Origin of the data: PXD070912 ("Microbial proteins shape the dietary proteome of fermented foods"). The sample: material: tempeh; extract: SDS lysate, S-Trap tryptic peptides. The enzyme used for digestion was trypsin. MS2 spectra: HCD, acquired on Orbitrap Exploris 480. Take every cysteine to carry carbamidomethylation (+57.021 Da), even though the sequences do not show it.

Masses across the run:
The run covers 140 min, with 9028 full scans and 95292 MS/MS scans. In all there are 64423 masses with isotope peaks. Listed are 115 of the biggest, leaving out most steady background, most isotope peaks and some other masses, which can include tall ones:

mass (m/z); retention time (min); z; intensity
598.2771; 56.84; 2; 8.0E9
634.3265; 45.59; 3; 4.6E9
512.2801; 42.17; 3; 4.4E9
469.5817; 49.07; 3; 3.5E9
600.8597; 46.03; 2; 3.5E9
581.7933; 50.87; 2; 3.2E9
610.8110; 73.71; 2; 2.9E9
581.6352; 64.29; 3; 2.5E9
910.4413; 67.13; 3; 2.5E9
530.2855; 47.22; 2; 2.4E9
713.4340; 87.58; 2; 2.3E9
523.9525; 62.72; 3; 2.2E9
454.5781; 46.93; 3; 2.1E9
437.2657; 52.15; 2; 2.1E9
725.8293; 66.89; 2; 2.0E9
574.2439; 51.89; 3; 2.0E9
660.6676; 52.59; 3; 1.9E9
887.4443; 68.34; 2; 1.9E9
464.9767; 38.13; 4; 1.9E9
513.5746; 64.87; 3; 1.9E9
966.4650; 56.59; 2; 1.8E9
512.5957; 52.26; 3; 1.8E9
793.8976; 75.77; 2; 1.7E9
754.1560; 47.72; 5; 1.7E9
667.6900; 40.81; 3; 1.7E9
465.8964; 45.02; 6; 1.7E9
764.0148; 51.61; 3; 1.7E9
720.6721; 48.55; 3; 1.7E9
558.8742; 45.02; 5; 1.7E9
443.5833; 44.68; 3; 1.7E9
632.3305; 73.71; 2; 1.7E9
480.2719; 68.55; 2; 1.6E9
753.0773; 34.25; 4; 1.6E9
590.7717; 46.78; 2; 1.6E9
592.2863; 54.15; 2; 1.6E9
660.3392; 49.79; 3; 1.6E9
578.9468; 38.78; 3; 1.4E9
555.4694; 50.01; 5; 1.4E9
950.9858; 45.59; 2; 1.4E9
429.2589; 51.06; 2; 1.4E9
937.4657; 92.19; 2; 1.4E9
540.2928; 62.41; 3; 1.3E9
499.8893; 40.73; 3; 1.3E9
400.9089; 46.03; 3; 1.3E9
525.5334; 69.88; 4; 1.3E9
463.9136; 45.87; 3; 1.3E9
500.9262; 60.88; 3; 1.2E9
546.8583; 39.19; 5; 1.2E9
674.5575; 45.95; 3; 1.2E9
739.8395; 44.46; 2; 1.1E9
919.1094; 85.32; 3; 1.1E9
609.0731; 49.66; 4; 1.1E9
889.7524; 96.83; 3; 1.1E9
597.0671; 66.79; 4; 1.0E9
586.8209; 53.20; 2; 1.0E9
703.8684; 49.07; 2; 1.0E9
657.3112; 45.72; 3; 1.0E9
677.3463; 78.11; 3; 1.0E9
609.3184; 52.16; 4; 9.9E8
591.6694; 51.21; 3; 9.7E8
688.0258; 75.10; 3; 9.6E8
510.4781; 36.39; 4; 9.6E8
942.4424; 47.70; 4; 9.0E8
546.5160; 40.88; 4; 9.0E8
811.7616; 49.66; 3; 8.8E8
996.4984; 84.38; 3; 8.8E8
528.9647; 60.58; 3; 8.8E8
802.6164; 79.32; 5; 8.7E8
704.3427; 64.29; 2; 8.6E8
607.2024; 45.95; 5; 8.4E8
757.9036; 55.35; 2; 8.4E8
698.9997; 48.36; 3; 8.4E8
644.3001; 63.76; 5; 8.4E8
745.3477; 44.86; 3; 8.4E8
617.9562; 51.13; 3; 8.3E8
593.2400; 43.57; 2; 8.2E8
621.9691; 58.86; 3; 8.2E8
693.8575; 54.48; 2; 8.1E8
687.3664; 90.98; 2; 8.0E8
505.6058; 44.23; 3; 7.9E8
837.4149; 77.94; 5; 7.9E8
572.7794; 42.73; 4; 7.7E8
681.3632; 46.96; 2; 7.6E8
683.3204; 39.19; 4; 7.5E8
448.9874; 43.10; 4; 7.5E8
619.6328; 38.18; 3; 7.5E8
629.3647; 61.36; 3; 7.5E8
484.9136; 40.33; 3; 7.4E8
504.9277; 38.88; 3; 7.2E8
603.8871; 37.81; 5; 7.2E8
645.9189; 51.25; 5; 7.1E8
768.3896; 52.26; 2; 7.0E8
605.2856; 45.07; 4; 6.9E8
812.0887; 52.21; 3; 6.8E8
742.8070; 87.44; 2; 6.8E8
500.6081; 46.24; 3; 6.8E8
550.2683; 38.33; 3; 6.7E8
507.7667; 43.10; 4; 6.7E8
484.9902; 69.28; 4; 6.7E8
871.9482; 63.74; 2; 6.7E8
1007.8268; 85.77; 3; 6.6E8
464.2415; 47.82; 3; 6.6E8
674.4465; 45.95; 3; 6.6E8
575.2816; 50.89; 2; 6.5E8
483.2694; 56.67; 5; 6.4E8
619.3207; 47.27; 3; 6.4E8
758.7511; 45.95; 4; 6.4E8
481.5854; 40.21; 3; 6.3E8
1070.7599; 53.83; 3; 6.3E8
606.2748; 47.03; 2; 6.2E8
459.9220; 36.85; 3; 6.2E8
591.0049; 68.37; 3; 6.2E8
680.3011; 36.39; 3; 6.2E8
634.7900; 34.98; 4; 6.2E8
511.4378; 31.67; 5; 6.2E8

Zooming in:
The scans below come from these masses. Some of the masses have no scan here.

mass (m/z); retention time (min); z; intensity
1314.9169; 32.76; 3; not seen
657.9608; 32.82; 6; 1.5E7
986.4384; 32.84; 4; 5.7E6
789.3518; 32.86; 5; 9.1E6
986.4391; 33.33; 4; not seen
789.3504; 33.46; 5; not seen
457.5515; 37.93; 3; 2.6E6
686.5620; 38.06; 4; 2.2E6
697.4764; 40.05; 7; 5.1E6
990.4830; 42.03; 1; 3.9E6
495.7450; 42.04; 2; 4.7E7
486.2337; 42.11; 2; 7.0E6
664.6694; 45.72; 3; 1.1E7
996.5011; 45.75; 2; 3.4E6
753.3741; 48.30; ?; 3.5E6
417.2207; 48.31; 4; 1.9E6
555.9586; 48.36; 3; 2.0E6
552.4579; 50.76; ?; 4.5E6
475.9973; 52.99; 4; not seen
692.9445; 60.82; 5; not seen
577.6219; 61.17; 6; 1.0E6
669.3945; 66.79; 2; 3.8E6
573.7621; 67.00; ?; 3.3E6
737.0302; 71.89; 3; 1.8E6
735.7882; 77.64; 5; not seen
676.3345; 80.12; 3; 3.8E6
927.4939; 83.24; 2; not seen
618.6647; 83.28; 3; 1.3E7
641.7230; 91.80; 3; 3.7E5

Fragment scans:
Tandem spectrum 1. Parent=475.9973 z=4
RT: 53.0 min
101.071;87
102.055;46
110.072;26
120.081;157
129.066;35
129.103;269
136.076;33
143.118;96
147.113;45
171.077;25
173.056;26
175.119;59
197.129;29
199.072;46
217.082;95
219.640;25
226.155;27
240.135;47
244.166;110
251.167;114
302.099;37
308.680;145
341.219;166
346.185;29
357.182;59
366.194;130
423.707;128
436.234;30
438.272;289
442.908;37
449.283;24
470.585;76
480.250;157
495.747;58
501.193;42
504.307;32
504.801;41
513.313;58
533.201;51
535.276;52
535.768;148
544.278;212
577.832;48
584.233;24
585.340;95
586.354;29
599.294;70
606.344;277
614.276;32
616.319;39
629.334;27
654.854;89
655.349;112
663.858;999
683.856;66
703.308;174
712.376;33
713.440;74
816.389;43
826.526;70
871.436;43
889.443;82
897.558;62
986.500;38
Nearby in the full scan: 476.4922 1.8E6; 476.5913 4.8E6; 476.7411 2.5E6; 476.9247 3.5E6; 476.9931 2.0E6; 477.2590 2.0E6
Peak labels: none
Peptide candidates: no peptide assigned

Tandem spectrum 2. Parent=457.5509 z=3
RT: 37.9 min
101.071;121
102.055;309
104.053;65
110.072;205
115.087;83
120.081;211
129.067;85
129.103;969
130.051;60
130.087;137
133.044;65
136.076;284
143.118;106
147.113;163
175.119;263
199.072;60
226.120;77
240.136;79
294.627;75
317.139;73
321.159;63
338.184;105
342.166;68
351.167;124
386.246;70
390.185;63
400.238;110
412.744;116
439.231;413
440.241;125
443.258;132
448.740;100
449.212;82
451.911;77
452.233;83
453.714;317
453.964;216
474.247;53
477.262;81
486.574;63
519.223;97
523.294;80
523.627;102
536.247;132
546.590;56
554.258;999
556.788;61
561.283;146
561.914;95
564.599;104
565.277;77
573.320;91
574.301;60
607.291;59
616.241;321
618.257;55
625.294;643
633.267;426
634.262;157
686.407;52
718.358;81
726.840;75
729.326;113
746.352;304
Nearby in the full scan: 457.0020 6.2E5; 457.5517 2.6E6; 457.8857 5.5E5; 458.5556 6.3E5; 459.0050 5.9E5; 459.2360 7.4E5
Peak labels: y(1) at 175.119, y(2) at 338.184, y(3) at 439.231, y(4) at 554.258, y(5) at 625.294, b(3) at 390.185, b(4) at 519.223, b(5) at 633.267, b(5)^2 at 317.139, b(6) at 746.352, y(2)-NH3 at 321.159, y(4)-H2O at 536.247, b(5)-NH3 at 616.241, b(6)-NH3 at 729.326, a(6) at 718.358, imm. E at 102.055, imm. C(cam) at 133.044, imm. Y at 136.076
Peptide candidates:
#1 KTCENLADTYR | 0.99

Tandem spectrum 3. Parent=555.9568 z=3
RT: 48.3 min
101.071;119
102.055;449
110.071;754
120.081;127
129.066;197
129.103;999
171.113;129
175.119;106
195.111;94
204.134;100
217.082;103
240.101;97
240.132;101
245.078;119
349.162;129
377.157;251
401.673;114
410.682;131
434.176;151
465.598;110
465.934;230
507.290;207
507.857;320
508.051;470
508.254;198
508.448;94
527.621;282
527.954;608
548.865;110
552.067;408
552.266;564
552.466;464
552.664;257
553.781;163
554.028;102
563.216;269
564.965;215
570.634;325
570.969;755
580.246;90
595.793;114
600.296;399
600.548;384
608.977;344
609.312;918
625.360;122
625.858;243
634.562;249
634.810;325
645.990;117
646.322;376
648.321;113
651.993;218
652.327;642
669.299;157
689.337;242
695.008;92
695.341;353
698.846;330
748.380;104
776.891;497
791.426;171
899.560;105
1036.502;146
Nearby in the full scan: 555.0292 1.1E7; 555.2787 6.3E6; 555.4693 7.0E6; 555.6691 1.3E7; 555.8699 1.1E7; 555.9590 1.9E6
Peak labels: y(2) at 204.134, y(9) at 1036.502, y(11)^2 at 648.321, y(12)^2 at 698.846, y(13)^2 at 748.380, y(14)^2 at 776.891, b(2) at 171.113, y(1)-H2O at 129.103, imm. E at 102.055
Peptide candidates:
#1 LGVTMKSEEKDLMGK | 0.90

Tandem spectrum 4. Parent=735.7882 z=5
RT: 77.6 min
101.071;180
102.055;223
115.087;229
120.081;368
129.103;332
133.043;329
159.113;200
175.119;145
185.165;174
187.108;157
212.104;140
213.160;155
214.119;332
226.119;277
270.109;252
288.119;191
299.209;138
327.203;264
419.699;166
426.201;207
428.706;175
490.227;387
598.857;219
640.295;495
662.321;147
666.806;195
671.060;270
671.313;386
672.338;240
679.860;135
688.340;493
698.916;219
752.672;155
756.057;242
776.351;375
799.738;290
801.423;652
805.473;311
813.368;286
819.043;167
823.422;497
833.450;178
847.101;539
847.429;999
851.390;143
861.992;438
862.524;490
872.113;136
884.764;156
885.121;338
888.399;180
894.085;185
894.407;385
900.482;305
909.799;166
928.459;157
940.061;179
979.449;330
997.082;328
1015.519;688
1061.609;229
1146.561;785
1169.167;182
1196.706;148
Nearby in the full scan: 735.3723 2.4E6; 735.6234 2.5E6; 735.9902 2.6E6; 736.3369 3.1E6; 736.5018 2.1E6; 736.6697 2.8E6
Peak labels: y(10) at 1196.706, y(10)^2 at 598.857, y(12)^2 at 698.916, y(14)^2 at 805.473, y(17)^2 at 940.061, y(18)^2 at 997.082, y(19)^2 at 1061.609, b(6) at 640.295, b(8) at 851.390, b(9) at 979.449, y(1)-H2O at 129.103, imm. Q at 101.071, imm. E at 102.055, imm. C(cam) at 133.043
Peptide candidates:
#1 LPEDANPNQISCTLENGVLNVTVPKVEKKPENK | 0.90

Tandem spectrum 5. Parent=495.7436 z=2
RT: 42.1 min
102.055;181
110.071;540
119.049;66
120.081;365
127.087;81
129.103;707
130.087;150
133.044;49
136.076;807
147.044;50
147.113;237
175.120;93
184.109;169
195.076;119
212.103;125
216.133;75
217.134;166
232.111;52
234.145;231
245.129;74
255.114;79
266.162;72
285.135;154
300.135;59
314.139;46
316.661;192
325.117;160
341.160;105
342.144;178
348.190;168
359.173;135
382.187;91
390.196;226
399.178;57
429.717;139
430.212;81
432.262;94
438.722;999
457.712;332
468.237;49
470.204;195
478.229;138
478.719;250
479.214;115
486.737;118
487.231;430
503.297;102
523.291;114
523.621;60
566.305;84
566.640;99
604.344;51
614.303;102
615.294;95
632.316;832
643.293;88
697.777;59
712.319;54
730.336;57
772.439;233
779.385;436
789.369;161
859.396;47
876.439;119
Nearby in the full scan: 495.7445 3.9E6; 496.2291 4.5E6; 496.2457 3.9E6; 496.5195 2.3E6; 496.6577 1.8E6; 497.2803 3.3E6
Peak labels: y(1) at 147.113, y(2) at 234.145, y(3) at 348.190, y(5) at 632.316, y(5)^2 at 316.661, y(6) at 779.385, y(6)^2 at 390.196, y(7) at 876.439, y(7)^2 at 438.722, b(2) at 212.103, b(3) at 359.173, b(5) at 643.293, y(1)-H2O at 129.103, y(1)-NH3 at 130.087, y(2)-H2O at 216.133, y(5)-H2O at 614.303, y(5)-NH3 at 615.294, y(7)-H2O^2 at 429.717, y(7)-NH3^2 at 430.212, b(2)-NH3 at 195.076, b(3)-H2O at 341.160, b(3)-NH3 at 342.144, a(2) at 184.109, p-H2O^2 at 486.737, p-NH3^2 at 487.231, PF-CO internal at 217.134, PF internal at 245.129, FH internal at 285.135, PFH internal at 382.187, HFN internal at 399.178, PFHFNS internal at 730.336, imm. H at 110.071, imm. F at 120.081
Peptide candidates:
#1 NPFHFNSK | 0.99

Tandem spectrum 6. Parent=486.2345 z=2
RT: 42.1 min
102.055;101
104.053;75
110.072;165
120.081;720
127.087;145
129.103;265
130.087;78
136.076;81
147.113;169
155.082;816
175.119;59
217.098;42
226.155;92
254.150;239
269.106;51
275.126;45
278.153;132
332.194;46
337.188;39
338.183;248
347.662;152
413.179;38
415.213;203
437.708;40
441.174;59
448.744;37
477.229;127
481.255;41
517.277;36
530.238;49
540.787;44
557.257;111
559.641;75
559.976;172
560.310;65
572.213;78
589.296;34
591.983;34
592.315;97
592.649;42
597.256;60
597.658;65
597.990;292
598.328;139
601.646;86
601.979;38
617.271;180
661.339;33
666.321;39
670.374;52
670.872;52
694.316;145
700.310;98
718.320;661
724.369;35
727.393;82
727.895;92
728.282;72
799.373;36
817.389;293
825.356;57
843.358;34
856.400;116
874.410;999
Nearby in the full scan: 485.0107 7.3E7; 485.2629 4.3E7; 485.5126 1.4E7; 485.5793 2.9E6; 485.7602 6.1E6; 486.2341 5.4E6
Peak labels: y(1) at 147.113, y(2) at 278.153, y(3) at 415.213, y(4) at 530.238, y(5) at 617.271, y(6) at 718.320, y(7) at 817.389, y(8) at 874.410, y(8)^2 at 437.708, b(2) at 155.082, b(3) at 254.150, b(6) at 557.257, b(7) at 694.316, b(7)^2 at 347.662, b(8) at 825.356, b(8)^2 at 413.179, y(1)-H2O at 129.103, y(1)-NH3 at 130.087, y(6)-H2O at 700.310, y(7)-H2O at 799.373, y(8)-H2O at 856.400, b(4)-H2O at 337.188, a(2) at 127.087, a(3) at 226.155, a(7) at 666.321, p-H2O^2 at 477.229, HM internal at 269.106, TSDH internal at 441.174, imm. M at 104.053, imm. H at 110.072
Peptide candidates:
#1 PGVTSDHMK | 0.99

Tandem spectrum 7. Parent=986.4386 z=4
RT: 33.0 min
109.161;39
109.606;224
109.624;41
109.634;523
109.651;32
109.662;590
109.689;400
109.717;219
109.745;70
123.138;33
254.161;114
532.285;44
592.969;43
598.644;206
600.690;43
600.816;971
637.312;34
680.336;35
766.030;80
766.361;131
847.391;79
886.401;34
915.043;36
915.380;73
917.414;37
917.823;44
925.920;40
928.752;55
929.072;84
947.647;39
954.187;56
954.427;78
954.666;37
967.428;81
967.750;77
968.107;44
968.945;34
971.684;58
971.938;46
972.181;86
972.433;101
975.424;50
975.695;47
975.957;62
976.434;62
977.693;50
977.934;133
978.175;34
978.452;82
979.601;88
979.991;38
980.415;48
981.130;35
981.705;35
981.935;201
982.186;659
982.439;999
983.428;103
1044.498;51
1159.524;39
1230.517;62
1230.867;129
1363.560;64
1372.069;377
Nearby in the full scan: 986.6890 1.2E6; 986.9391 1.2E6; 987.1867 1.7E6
Peak labels: y(9)^2 at 532.285, y(10)^2 at 600.816, y(15)^3 at 598.644, y(19)^3 at 766.030, y(21)^3 at 847.391, b(2) at 254.161, b(9) at 1044.498, b(10) at 1159.524, b(23)^2 at 1372.069, b(23)^3 at 915.043, p-H2O^4 at 981.935, p-NH3^4 at 982.186, y(19)^3 13C at 766.361, b(23)^3 13C at 915.380, p-NH3^4 13C at 982.439
Peptide candidates:
#1 RPSHGKHEDDEDEDEEEDQPRPDHPPQRPSRPE | 0.35
#2 other | 0.65

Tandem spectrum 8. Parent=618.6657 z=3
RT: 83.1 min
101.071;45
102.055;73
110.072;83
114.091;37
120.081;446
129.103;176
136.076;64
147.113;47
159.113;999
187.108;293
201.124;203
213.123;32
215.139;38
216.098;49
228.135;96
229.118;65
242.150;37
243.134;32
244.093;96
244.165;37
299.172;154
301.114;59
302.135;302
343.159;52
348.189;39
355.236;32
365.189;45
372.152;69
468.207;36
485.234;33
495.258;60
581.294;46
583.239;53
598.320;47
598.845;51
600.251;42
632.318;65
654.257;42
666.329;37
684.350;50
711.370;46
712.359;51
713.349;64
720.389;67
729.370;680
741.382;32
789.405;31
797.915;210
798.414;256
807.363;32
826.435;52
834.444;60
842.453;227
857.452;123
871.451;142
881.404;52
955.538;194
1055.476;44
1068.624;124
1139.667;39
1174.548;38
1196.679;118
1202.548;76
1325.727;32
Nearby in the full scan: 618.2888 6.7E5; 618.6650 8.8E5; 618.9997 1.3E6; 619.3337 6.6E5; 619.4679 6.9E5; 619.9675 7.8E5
Peak labels: y(1) at 147.113, y(3) at 348.189, y(4) at 495.258, y(5) at 632.318, y(6) at 729.370, y(6)^2 at 365.189, y(7) at 842.453, y(8) at 955.538, y(9) at 1068.624, y(10) at 1139.667, y(11) at 1196.679, y(11)^2 at 598.845, y(12) at 1325.727, y(13)^2 at 720.389, y(15)^2 at 834.444, b(2) at 187.108, b(3) at 302.135, y(1)-H2O at 129.103, a(2) at 159.113, DI-CO internal at 201.124, NE-CO internal at 216.098, IN internal at 228.135, DI internal at 229.118, GAL internal at 242.150, NE internal at 244.093, NEG internal at 301.114, GALL internal at 355.236, NEGA internal at 372.152, imm. E at 102.055, imm. H at 110.072, imm. F at 120.081
Peptide candidates:
#1 SVDINEGALLLPHFNSK | 0.99

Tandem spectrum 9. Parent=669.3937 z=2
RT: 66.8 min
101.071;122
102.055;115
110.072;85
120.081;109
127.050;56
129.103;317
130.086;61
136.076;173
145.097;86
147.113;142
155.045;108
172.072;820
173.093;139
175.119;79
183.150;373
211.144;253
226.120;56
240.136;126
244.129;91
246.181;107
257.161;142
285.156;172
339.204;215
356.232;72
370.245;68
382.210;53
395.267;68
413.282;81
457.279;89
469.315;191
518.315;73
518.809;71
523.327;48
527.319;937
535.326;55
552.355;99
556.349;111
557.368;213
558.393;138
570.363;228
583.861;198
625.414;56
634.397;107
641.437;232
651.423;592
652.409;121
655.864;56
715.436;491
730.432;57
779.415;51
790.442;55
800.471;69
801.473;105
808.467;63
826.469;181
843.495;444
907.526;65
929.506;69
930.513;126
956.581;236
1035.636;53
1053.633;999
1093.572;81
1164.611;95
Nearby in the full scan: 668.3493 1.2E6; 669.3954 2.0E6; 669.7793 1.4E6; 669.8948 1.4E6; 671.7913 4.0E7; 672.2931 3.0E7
Peak labels: y(1) at 147.113, y(2) at 246.181, y(5) at 557.368, y(7) at 715.436, y(8) at 843.495, y(9) at 956.581, y(10) at 1053.633, y(10)^2 at 527.319, y(11)^2 at 583.861, b(2) at 172.072, b(3) at 285.156, b(4) at 382.210, y(1)-H2O at 129.103, y(1)-NH3 at 130.086, y(8)-NH3 at 826.469, y(10)-H2O^2 at 518.315, y(10)-NH3^2 at 518.809, b(2)-NH3 at 155.045, a(3) at 257.161, LP-CO internal at 183.150, LP internal at 211.144, PLQ internal at 339.204, imm. Q at 101.071
Peptide candidates:
#1 GNLPLQGTPTIVK | 0.99

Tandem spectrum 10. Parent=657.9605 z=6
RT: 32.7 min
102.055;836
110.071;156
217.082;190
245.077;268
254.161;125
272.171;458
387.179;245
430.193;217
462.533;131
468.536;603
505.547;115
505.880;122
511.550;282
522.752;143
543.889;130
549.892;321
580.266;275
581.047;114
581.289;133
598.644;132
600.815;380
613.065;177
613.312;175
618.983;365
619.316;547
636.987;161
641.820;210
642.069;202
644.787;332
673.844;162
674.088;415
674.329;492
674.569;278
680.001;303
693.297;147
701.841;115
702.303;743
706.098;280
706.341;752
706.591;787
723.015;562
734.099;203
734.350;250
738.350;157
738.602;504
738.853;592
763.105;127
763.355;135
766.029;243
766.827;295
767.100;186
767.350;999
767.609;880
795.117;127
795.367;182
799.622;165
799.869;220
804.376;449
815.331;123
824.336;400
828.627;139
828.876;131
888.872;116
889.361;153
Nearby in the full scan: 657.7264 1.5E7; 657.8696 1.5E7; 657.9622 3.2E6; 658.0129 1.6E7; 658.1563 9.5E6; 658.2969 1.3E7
Peak labels: y(10)^2 at 600.815, y(15)^3 at 598.644, y(16)^3 at 636.987, y(17)^3 at 680.001, y(18)^3 at 723.015, y(19)^3 at 766.029, y(20)^3 at 804.376, b(2) at 254.161, b(9)^2 at 522.752, b(10)^2 at 580.266, b(10)^3 at 387.179, b(11)^2 at 644.787, b(11)^3 at 430.193, b(12)^2 at 702.303, b(12)^3 at 468.536, b(13)^2 at 766.827, b(13)^3 at 511.550, b(14)^2 at 824.336, b(14)^3 at 549.892, b(12)-H2O^2 at 693.297, b(14)-H2O^2 at 815.331, imm. E at 102.055, imm. H at 110.071
Peptide candidates:
#1 RPSHGKHEDDEDEDEEEDQPRPDHPPQRPSRPE | 0.90

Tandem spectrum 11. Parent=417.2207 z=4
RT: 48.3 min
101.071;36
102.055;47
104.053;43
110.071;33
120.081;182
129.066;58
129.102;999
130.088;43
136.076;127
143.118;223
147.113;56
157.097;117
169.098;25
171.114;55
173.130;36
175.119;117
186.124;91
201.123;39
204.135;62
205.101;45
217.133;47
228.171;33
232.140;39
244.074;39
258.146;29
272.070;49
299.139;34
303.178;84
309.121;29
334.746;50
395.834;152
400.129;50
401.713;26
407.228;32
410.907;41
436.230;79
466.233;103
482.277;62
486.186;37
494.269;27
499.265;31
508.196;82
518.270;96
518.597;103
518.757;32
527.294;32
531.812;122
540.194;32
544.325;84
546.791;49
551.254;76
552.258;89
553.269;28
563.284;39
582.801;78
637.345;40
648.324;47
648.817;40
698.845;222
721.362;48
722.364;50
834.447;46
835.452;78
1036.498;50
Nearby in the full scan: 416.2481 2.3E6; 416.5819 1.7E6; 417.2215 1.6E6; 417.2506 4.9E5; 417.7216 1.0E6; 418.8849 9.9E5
The same neutral mass as scan 3, at another charge and at about the same time. The peaks in common include scan 3's b(2), y(2), y(9), y(11)^2 and y(12)^2.
Peak labels: y(1) at 147.113, y(2) at 204.135, y(5) at 563.284, y(9) at 1036.498, y(9)^2 at 518.757, y(10)^2 at 582.801, y(11)^2 at 648.324, y(12)^2 at 698.845, y(12)^3 at 466.233, y(14)^3 at 518.270, b(2) at 171.114, y(1)-H2O at 129.102, y(1)-NH3 at 130.088, y(2)-H2O at 186.124, y(7)-H2O^2 at 401.713, a(2) at 143.118, GVT internal at 258.146, imm. E at 102.055, imm. M at 104.053
Peptide candidates:
#1 LGVTMKSEEKDLMGK | 0.99

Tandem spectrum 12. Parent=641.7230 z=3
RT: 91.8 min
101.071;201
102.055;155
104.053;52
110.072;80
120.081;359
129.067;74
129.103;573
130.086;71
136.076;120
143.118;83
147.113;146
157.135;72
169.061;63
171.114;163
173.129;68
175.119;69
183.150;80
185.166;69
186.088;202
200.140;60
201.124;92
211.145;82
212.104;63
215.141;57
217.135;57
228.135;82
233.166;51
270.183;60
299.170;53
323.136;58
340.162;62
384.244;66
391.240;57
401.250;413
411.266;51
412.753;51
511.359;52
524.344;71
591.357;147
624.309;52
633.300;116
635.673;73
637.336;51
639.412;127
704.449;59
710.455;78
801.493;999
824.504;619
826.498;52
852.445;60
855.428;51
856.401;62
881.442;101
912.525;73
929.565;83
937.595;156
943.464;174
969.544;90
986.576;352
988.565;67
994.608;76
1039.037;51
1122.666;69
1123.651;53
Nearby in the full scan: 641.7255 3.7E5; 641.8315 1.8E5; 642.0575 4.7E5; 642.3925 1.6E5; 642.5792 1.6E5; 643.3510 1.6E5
Peak labels: y(1) at 147.113, y(3) at 391.240, y(5) at 591.357, y(6) at 704.449, y(7) at 801.493, y(7)^2 at 401.250, y(8) at 929.565, y(9) at 986.576, b(5) at 511.359, b(7) at 639.412, b(8) at 710.455, b(9)^2 at 384.244, b(10) at 824.504, b(10)^2 at 412.753, b(11) at 937.595, b(12) at 994.608, b(13) at 1122.666, y(1)-H2O at 129.103, y(1)-NH3 at 130.086, y(8)-NH3 at 912.525, y(9)-NH3 at 969.544, b(2)-NH3 at 211.145, GA internal at 129.067, VA-CO internal at 143.118, VA internal at 171.114, LS-CO internal at 173.129, GQ internal at 186.088, LS internal at 201.124, GGI internal at 228.135, VAV internal at 270.183, IGQ internal at 299.170, PLSLL internal at 524.344, imm. Q at 101.071, imm. M at 104.053
Peptide candidates:
#1 KVAVLGAAGGIGQPLSLLMK | 0.99

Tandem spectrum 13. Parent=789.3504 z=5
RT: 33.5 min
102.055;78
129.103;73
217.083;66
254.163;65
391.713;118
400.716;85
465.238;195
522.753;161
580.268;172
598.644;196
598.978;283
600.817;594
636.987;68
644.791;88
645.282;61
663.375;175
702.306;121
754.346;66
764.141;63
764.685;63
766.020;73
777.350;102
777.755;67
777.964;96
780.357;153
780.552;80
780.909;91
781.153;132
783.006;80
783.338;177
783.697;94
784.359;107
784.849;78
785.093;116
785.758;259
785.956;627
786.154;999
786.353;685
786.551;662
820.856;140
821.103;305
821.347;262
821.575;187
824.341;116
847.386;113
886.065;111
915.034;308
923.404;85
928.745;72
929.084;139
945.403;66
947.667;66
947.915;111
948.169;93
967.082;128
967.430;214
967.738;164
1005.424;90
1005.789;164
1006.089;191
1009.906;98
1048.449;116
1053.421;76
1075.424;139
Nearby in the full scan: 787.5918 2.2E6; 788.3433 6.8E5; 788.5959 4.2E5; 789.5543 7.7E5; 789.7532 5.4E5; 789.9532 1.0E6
The same neutral mass as scan 10, at another charge. The peaks in common include that scan's b(10)^2, b(11)^2, b(12)^2, b(14)^2, y(10)^2, y(15)^3, y(16)^3 and y(19)^3.
Peak labels: y(10)^2 at 600.817, y(15)^3 at 598.644, y(16)^3 at 636.987, y(19)^3 at 766.020, y(21)^3 at 847.386, y(23)^3 at 928.745, y(24)^3 at 967.082, y(25)^3 at 1005.424, y(26)^3 at 1048.449, b(2) at 254.163, b(6) at 663.375, b(7)^2 at 400.716, b(8)^2 at 465.238, b(9)^2 at 522.753, b(10)^2 at 580.268, b(11)^2 at 644.791, b(12)^2 at 702.306, b(14)^2 at 824.341, b(18)^2 at 1075.424, b(23)^3 at 915.034, b(7)-H2O^2 at 391.713, p-H2O^5 at 785.758, p-NH3^5 at 785.956, imm. E at 102.055, y(15)^3 13C at 598.978, p-NH3^5 13C at 786.154, p-NH3^5 13C2 at 786.353, p-NH3^5 13C3 at 786.551, y(23)^3 13C at 929.084
Peptide candidates:
#1 RPSHGKHEDDEDEDEEEDQPRPDHPPQRPSRPE | 0.90

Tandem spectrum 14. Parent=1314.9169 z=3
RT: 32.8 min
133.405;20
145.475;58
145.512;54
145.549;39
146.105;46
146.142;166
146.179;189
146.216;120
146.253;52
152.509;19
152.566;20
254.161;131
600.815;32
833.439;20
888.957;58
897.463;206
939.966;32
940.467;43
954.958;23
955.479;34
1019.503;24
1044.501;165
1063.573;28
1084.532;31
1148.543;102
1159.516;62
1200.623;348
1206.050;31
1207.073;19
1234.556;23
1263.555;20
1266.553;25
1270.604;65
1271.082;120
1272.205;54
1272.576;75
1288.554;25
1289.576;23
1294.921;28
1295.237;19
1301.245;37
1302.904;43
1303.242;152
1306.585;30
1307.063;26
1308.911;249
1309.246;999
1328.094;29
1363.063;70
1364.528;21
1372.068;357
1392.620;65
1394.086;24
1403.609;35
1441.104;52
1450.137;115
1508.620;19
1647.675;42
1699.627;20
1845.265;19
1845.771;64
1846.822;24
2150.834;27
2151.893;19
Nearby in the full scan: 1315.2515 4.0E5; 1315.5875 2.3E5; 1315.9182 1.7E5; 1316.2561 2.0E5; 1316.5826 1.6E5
Peak labels: y(9) at 1063.573, y(10) at 1200.623, y(10)^2 at 600.815, y(14)^2 at 833.439, y(15)^2 at 897.463, y(16)^2 at 954.958, y(17)^2 at 1019.503, y(19)^2 at 1148.543, y(20)^2 at 1206.050, y(22)^2 at 1328.094, y(23)^2 at 1392.620, y(24)^2 at 1450.137, y(31)^2 at 1845.265, b(2) at 254.161, b(9) at 1044.501, b(10) at 1159.516, b(11) at 1288.554, b(12) at 1403.609, b(14) at 1647.675, b(23)^2 at 1372.068, y(15)-NH3^2 at 888.957, y(24)-H2O^2 at 1441.104, b(23)-H2O^2 at 1363.063, p-H2O^3 at 1308.911, p-NH3^3 at 1309.246, y(31)^2 13C at 1845.771
Peptide candidates:
#1 RPSHGKHEDDEDEDEEEDQPRPDHPPQRPSRPE | 0.90

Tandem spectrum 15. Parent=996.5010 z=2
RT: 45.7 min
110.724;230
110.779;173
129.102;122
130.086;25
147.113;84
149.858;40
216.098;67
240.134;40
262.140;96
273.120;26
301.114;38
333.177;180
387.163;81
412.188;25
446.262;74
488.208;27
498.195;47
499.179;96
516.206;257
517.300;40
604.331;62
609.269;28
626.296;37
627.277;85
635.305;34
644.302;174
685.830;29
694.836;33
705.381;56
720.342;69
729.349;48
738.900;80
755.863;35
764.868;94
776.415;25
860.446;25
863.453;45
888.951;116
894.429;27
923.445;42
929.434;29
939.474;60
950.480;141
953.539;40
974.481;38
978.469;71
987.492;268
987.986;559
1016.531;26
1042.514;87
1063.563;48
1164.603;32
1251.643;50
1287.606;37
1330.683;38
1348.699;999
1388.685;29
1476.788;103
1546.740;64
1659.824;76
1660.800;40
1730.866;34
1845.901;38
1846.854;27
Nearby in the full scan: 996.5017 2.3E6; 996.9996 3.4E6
Peak labels: y(1) at 147.113, y(2) at 262.140, y(3) at 333.177, y(4) at 446.262, y(5) at 517.300, y(6) at 604.331, y(7) at 705.381, y(8) at 776.415, y(9) at 863.453, y(10) at 950.480, y(11) at 1063.563, y(12) at 1164.603, y(13) at 1251.643, y(14) at 1348.699, y(15) at 1476.788, y(15)^2 at 738.900, y(17)^2 at 860.446, y(18)^2 at 888.951, y(19)^2 at 939.474, b(2) at 216.098, b(3) at 273.120, b(4) at 387.163, b(5) at 516.206, b(6) at 644.302, b(9) at 929.434, b(10) at 1042.514, b(13) at 1287.606, b(14)^2 at 694.836, b(16) at 1546.740, b(17) at 1659.824, b(18) at 1730.866, b(19) at 1845.901, b(19)^2 at 923.445, y(1)-H2O at 129.102, y(1)-NH3 at 130.086, y(14)-H2O at 1330.683, b(5)-H2O at 498.195, b(5)-NH3 at 499.179, b(6)-H2O at 626.296, b(6)-NH3 at 627.277, b(13)-H2O^2 at 635.305, b(14)-H2O^2 at 685.830, b(15)-H2O^2 at 729.349, b(16)-H2O^2 at 764.868, a(5) at 488.208, p-H2O^2 at 987.492, p-NH3^2 at 987.986, GNE internal at 301.114
Peptide candidates:
#1 NTGNEKPSTISSATSAIADK | 0.99

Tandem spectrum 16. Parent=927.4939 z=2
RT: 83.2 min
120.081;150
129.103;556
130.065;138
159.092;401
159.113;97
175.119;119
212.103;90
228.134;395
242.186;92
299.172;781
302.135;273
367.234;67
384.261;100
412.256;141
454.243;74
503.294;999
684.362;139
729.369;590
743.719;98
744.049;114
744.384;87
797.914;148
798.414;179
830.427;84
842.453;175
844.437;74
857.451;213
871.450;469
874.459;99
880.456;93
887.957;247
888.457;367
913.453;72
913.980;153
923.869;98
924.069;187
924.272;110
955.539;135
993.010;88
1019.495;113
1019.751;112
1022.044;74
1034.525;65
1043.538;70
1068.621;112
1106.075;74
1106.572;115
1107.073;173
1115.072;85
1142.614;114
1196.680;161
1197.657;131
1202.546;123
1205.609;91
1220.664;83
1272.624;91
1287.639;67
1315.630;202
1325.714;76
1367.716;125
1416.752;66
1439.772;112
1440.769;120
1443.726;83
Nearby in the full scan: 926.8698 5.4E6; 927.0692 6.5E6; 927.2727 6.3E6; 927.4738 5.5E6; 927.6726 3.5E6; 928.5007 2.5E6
The same neutral mass as scan 8, at another charge and at about the same time. Shared peaks include scan 8's b(3), y(6), y(7), y(8), y(9), y(11) and y(12).
Peak labels: y(6) at 729.369, y(7) at 842.453, y(8) at 955.539, y(9) at 1068.621, y(11) at 1196.680, y(12) at 1325.714, y(13) at 1439.772, b(3) at 302.135, y(1)-H2O at 129.103, a(2) at 159.113, imm. F at 120.081, y(13) 13C at 1440.769
Peptide candidates:
#1 SVDINEGALLLPHFNSK | 0.99

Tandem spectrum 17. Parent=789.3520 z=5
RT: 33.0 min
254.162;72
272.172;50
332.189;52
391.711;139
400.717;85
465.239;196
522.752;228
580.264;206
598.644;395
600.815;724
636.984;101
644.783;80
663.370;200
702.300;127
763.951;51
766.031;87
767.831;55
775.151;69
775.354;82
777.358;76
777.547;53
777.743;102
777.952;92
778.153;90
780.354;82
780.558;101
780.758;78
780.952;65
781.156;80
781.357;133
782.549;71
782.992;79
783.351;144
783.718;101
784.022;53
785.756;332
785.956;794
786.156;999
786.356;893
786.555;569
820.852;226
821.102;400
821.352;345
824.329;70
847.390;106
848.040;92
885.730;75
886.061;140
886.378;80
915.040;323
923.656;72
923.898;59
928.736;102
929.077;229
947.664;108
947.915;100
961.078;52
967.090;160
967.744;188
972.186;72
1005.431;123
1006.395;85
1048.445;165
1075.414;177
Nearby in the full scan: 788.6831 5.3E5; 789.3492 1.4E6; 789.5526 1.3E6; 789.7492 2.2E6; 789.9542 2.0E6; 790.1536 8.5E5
The same neutral mass as scan 10, at another charge and at about the same time. Recurring here: that scan's b(10)^2, b(11)^2, b(12)^2, b(14)^2, y(10)^2, y(15)^3, y(16)^3 and y(19)^3.
Peak labels: y(10)^2 at 600.815, y(15)^3 at 598.644, y(16)^3 at 636.984, y(19)^3 at 766.031, y(21)^3 at 847.390, y(22)^3 at 885.730, y(23)^3 at 928.736, y(24)^3 at 967.090, y(25)^3 at 1005.431, y(26)^3 at 1048.445, b(2) at 254.162, b(6) at 663.370, b(6)^2 at 332.189, b(7)^2 at 400.717, b(8)^2 at 465.239, b(9)^2 at 522.752, b(10)^2 at 580.264, b(11)^2 at 644.783, b(12)^2 at 702.300, b(14)^2 at 824.329, b(18)^2 at 1075.414, b(23)^3 at 915.040, b(7)-H2O^2 at 391.711, p-H2O^5 at 785.756, p-NH3^5 at 785.956, p-NH3^5 13C at 786.156, p-NH3^5 13C2 at 786.356, p-NH3^5 13C3 at 786.555, y(22)^3 13C at 886.061, y(23)^3 13C at 929.077
Peptide candidates:
#1 RPSHGKHEDDEDEDEEEDQPRPDHPPQRPSRPE | 0.90

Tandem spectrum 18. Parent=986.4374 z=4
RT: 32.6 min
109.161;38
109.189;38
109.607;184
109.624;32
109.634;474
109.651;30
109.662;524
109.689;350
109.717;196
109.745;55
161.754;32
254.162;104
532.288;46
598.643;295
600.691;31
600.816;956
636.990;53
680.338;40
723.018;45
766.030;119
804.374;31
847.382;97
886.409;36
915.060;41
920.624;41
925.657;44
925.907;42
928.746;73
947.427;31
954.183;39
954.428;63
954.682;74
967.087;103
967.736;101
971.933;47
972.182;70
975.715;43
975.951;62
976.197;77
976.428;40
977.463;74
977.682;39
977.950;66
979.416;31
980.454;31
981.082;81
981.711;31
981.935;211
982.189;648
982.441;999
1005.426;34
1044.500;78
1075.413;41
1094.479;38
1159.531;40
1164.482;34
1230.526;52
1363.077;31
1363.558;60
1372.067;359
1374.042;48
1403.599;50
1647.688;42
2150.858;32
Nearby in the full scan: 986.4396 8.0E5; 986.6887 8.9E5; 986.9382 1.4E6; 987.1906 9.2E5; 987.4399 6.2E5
The same neutral mass as scan 10, at another charge and at about the same time. Shared peaks include that scan's b(2), y(10)^2, y(15)^3, y(16)^3, y(18)^3, y(19)^3 and y(20)^3.
Peak labels: y(9)^2 at 532.288, y(10)^2 at 600.816, y(15)^3 at 598.643, y(16)^3 at 636.990, y(18)^3 at 723.018, y(19)^3 at 766.030, y(20)^3 at 804.374, y(21)^3 at 847.382, y(23)^3 at 928.746, y(24)^3 at 967.087, y(25)^3 at 1005.426, y(31)^3 at 1230.526, b(2) at 254.162, b(9) at 1044.500, b(10) at 1159.531, b(12) at 1403.599, b(14) at 1647.688, b(18)^2 at 1075.413, b(23)^2 at 1372.067, b(23)-NH3^2 at 1363.558, p-H2O^4 at 981.935, p-NH3^4 at 982.189, p-NH3^4 13C at 982.441
Peptide candidates:
#1 RPSHGKHEDDEDEDEEEDQPRPDHPPQRPSRPE | 0.90

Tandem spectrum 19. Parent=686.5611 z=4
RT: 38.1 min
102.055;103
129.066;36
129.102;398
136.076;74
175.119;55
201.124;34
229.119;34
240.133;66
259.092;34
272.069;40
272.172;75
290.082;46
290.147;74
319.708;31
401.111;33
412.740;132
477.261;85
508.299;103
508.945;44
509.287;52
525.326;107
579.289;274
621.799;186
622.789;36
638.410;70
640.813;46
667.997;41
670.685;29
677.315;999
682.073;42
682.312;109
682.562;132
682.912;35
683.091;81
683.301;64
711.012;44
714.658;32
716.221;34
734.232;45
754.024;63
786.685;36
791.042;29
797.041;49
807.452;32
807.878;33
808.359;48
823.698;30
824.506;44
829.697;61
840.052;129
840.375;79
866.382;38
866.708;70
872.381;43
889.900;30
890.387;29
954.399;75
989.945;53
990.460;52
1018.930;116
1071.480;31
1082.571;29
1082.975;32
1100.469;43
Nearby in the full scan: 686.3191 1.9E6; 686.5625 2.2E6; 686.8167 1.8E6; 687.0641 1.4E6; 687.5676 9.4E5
Peak labels: y(1) at 175.119, y(5) at 579.289, y(5)^2 at 290.147, y(14)^2 at 807.878, y(18)^2 at 989.945, y(19)^2 at 1071.480, y(19)^3 at 714.658, y(21)^3 at 786.685, y(22)^3 at 829.697, y(23)^3 at 872.381, b(15)^2 at 808.359, b(17)^2 at 954.399, b(18)^2 at 1018.930, b(19)^2 at 1082.975, b(2)-NH3 at 240.133, p-NH3^4 at 682.312, imm. E at 102.055, imm. Y at 136.076, p-NH3^4 13C at 682.562
Peptide candidates:
#1 KQESEYGSGYGGRSEYEEKPSYGR | 0.99

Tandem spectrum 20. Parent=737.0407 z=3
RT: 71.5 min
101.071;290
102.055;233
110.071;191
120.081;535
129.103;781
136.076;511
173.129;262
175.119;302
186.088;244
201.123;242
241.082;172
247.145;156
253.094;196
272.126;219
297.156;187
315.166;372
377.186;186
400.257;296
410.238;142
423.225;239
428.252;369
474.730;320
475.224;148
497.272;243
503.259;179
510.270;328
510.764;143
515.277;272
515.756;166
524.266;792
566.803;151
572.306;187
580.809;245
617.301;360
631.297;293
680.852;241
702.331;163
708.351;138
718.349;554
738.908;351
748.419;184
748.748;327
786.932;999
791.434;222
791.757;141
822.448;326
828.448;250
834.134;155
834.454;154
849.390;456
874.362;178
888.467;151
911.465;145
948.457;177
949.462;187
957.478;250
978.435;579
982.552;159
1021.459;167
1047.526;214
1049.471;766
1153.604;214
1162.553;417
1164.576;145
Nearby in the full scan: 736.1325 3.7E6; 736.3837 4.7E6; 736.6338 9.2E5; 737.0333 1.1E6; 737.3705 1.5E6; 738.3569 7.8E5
Peak labels: y(8) at 957.478, y(10) at 1153.604, y(14)^2 at 786.932, y(15)^2 at 822.448, b(3) at 272.126, a(2) at 129.103, imm. Y at 136.076
Peptide candidates:
#1 VGDYMAPPPKPVPWNADLNK | 0.90

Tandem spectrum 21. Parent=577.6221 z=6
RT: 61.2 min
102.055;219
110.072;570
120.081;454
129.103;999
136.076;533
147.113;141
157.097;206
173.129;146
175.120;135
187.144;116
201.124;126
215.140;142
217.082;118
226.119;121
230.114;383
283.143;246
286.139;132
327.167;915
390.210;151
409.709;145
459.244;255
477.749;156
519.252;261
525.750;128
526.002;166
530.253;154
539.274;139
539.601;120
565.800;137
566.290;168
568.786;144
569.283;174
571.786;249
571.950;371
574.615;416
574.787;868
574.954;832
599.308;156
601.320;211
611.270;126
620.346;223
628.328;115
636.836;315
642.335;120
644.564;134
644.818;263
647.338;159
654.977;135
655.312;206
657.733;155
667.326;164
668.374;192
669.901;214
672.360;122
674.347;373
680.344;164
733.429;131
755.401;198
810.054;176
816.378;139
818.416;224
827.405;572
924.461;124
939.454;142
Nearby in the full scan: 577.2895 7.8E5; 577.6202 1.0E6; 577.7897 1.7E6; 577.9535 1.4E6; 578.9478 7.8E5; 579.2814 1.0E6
Peak labels: y(1) at 175.120, y(3) at 390.210, y(4) at 519.252, y(7) at 818.416, y(7)^2 at 409.709, y(8)^2 at 459.244, y(10)^2 at 565.800, y(11)^2 at 601.320, y(12)^2 at 636.836, y(13)^2 at 672.360, y(16)^3 at 566.290, y(17)^3 at 599.308, y(19)^3 at 680.344, y(30)^6 at 539.274, y(12)-NH3^2 at 628.328, b(17)-H2O^2 at 924.461, a(1) at 102.055, p-H2O^6 at 574.615, p-NH3^6 at 574.787, imm. H at 110.072, imm. F at 120.081, p-NH3^6 13C at 574.954
Peptide candidates:
#1 ETHELGAHFESLADKVTDHAAANVVGNKESQR | 0.90

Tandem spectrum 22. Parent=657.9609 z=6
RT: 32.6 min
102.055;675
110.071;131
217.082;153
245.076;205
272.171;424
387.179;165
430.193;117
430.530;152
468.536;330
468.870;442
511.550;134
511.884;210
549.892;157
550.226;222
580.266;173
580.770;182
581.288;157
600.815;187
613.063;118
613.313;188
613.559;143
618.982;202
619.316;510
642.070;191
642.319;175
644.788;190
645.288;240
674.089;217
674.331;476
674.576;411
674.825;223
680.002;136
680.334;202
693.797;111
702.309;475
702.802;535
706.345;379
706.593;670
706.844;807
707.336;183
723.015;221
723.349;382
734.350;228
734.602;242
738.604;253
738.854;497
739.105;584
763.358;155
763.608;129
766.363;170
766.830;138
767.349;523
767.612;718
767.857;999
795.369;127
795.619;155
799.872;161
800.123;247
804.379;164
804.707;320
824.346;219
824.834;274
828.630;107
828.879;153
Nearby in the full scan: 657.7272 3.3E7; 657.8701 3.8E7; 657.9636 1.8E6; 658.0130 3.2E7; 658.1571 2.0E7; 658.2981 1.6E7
Same neutral mass as scan 18, at another charge and at about the same time. Shared peaks include scan 18's y(10)^2, y(18)^3 and y(20)^3.
Peak labels: y(10)^2 at 600.815, y(17)^3 at 680.002, y(18)^3 at 723.015, y(20)^3 at 804.379, b(10)^2 at 580.266, b(10)^3 at 387.179, b(11)^2 at 644.788, b(11)^3 at 430.193, b(12)^2 at 702.309, b(12)^3 at 468.536, b(13)^2 at 766.830, b(13)^3 at 511.550, b(14)^2 at 824.346, b(14)^3 at 549.892, b(12)-NH3^2 at 693.797, imm. E at 102.055, imm. H at 110.071, b(11)^3 13C at 430.530, b(12)^3 13C at 468.870, b(13)^3 13C at 511.884, b(14)^3 13C at 550.226, b(10)^2 13C at 580.770, b(11)^2 13C at 645.288, y(17)^3 13C at 680.334, y(18)^3 13C at 723.349, y(20)^3 13C at 804.707
Peptide candidates:
#1 RPSHGKHEDDEDEDEEEDQPRPDHPPQRPSRPE | 0.55
#2 other | 0.45

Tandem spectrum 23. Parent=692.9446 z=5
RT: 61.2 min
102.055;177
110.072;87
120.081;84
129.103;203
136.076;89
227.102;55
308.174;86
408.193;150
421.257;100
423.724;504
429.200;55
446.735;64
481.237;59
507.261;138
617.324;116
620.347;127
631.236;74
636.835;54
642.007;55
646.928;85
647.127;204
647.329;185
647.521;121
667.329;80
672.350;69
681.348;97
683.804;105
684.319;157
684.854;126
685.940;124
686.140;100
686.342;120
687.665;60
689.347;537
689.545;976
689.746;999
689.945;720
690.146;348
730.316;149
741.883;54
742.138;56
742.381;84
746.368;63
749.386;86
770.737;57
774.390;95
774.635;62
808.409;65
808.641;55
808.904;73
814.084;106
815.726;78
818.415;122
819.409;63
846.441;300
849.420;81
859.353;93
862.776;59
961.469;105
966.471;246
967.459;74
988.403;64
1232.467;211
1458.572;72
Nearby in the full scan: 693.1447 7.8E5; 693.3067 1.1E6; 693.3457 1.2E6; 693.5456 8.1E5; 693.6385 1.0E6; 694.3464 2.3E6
The same neutral mass as scan 21, in a different charge state and at about the same time. Shared peaks include scan 21's y(7), y(12)^2 and y(13)^2.
Peak labels: y(7) at 818.415, y(12)^2 at 636.835, y(13)^2 at 672.350, y(18)^3 at 642.007, y(22)^3 at 770.737, y(24)^3 at 862.776, y(30)^5 at 646.928, b(23)^3 at 815.726, b(8)-H2O^2 at 429.200, a(1) at 102.055, p-H2O^5 at 689.347, p-NH3^5 at 689.545, imm. H at 110.072, imm. F at 120.081, y(30)^5 13C at 647.127, y(30)^5 13C2 at 647.329, p-NH3^5 13C at 689.746, p-NH3^5 13C2 at 689.945, p-NH3^5 13C3 at 690.146
Peptide candidates:
#1 ETHELGAHFESLADKVTDHAAANVVGNKESQR | 0.60
#2 other | 0.40

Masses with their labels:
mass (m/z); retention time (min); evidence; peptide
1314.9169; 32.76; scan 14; RPSHGKHEDDEDEDEEEDQPRPDHPPQRPSRPE
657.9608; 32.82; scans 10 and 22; RPSHGKHEDDEDEDEEEDQPRPDHPPQRPSRPE
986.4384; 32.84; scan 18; RPSHGKHEDDEDEDEEEDQPRPDHPPQRPSRPE
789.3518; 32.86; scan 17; RPSHGKHEDDEDEDEEEDQPRPDHPPQRPSRPE
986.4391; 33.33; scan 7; RPSHGKHEDDEDEDEEEDQPRPDHPPQRPSRPE (only a guess)
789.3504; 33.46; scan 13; RPSHGKHEDDEDEDEEEDQPRPDHPPQRPSRPE
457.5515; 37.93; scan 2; KTCENLADTYR
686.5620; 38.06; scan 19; KQESEYGSGYGGRSEYEEKPSYGR
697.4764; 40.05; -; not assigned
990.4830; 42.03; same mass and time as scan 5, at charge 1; NPFHFNSK
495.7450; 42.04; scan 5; NPFHFNSK
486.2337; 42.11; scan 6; PGVTSDHMK
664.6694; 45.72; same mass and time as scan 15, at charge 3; NTGNEKPSTISSATSAIADK
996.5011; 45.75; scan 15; NTGNEKPSTISSATSAIADK
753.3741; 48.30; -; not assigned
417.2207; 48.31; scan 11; LGVTMKSEEKDLMGK
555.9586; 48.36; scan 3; LGVTMKSEEKDLMGK
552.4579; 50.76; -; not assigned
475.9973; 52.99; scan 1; not assigned
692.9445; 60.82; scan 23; ETHELGAHFESLADKVTDHAAANVVGNKESQR (uncertain)
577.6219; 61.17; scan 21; ETHELGAHFESLADKVTDHAAANVVGNKESQR
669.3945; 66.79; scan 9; GNLPLQGTPTIVK
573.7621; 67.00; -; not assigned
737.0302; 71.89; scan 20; VGDYMAPPPKPVPWNADLNK
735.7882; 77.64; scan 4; LPEDANPNQISCTLENGVLNVTVPKVEKKPENK
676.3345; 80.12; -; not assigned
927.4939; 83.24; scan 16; SVDINEGALLLPHFNSK
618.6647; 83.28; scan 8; SVDINEGALLLPHFNSK
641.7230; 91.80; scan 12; KVAVLGAAGGIGQPLSLLMK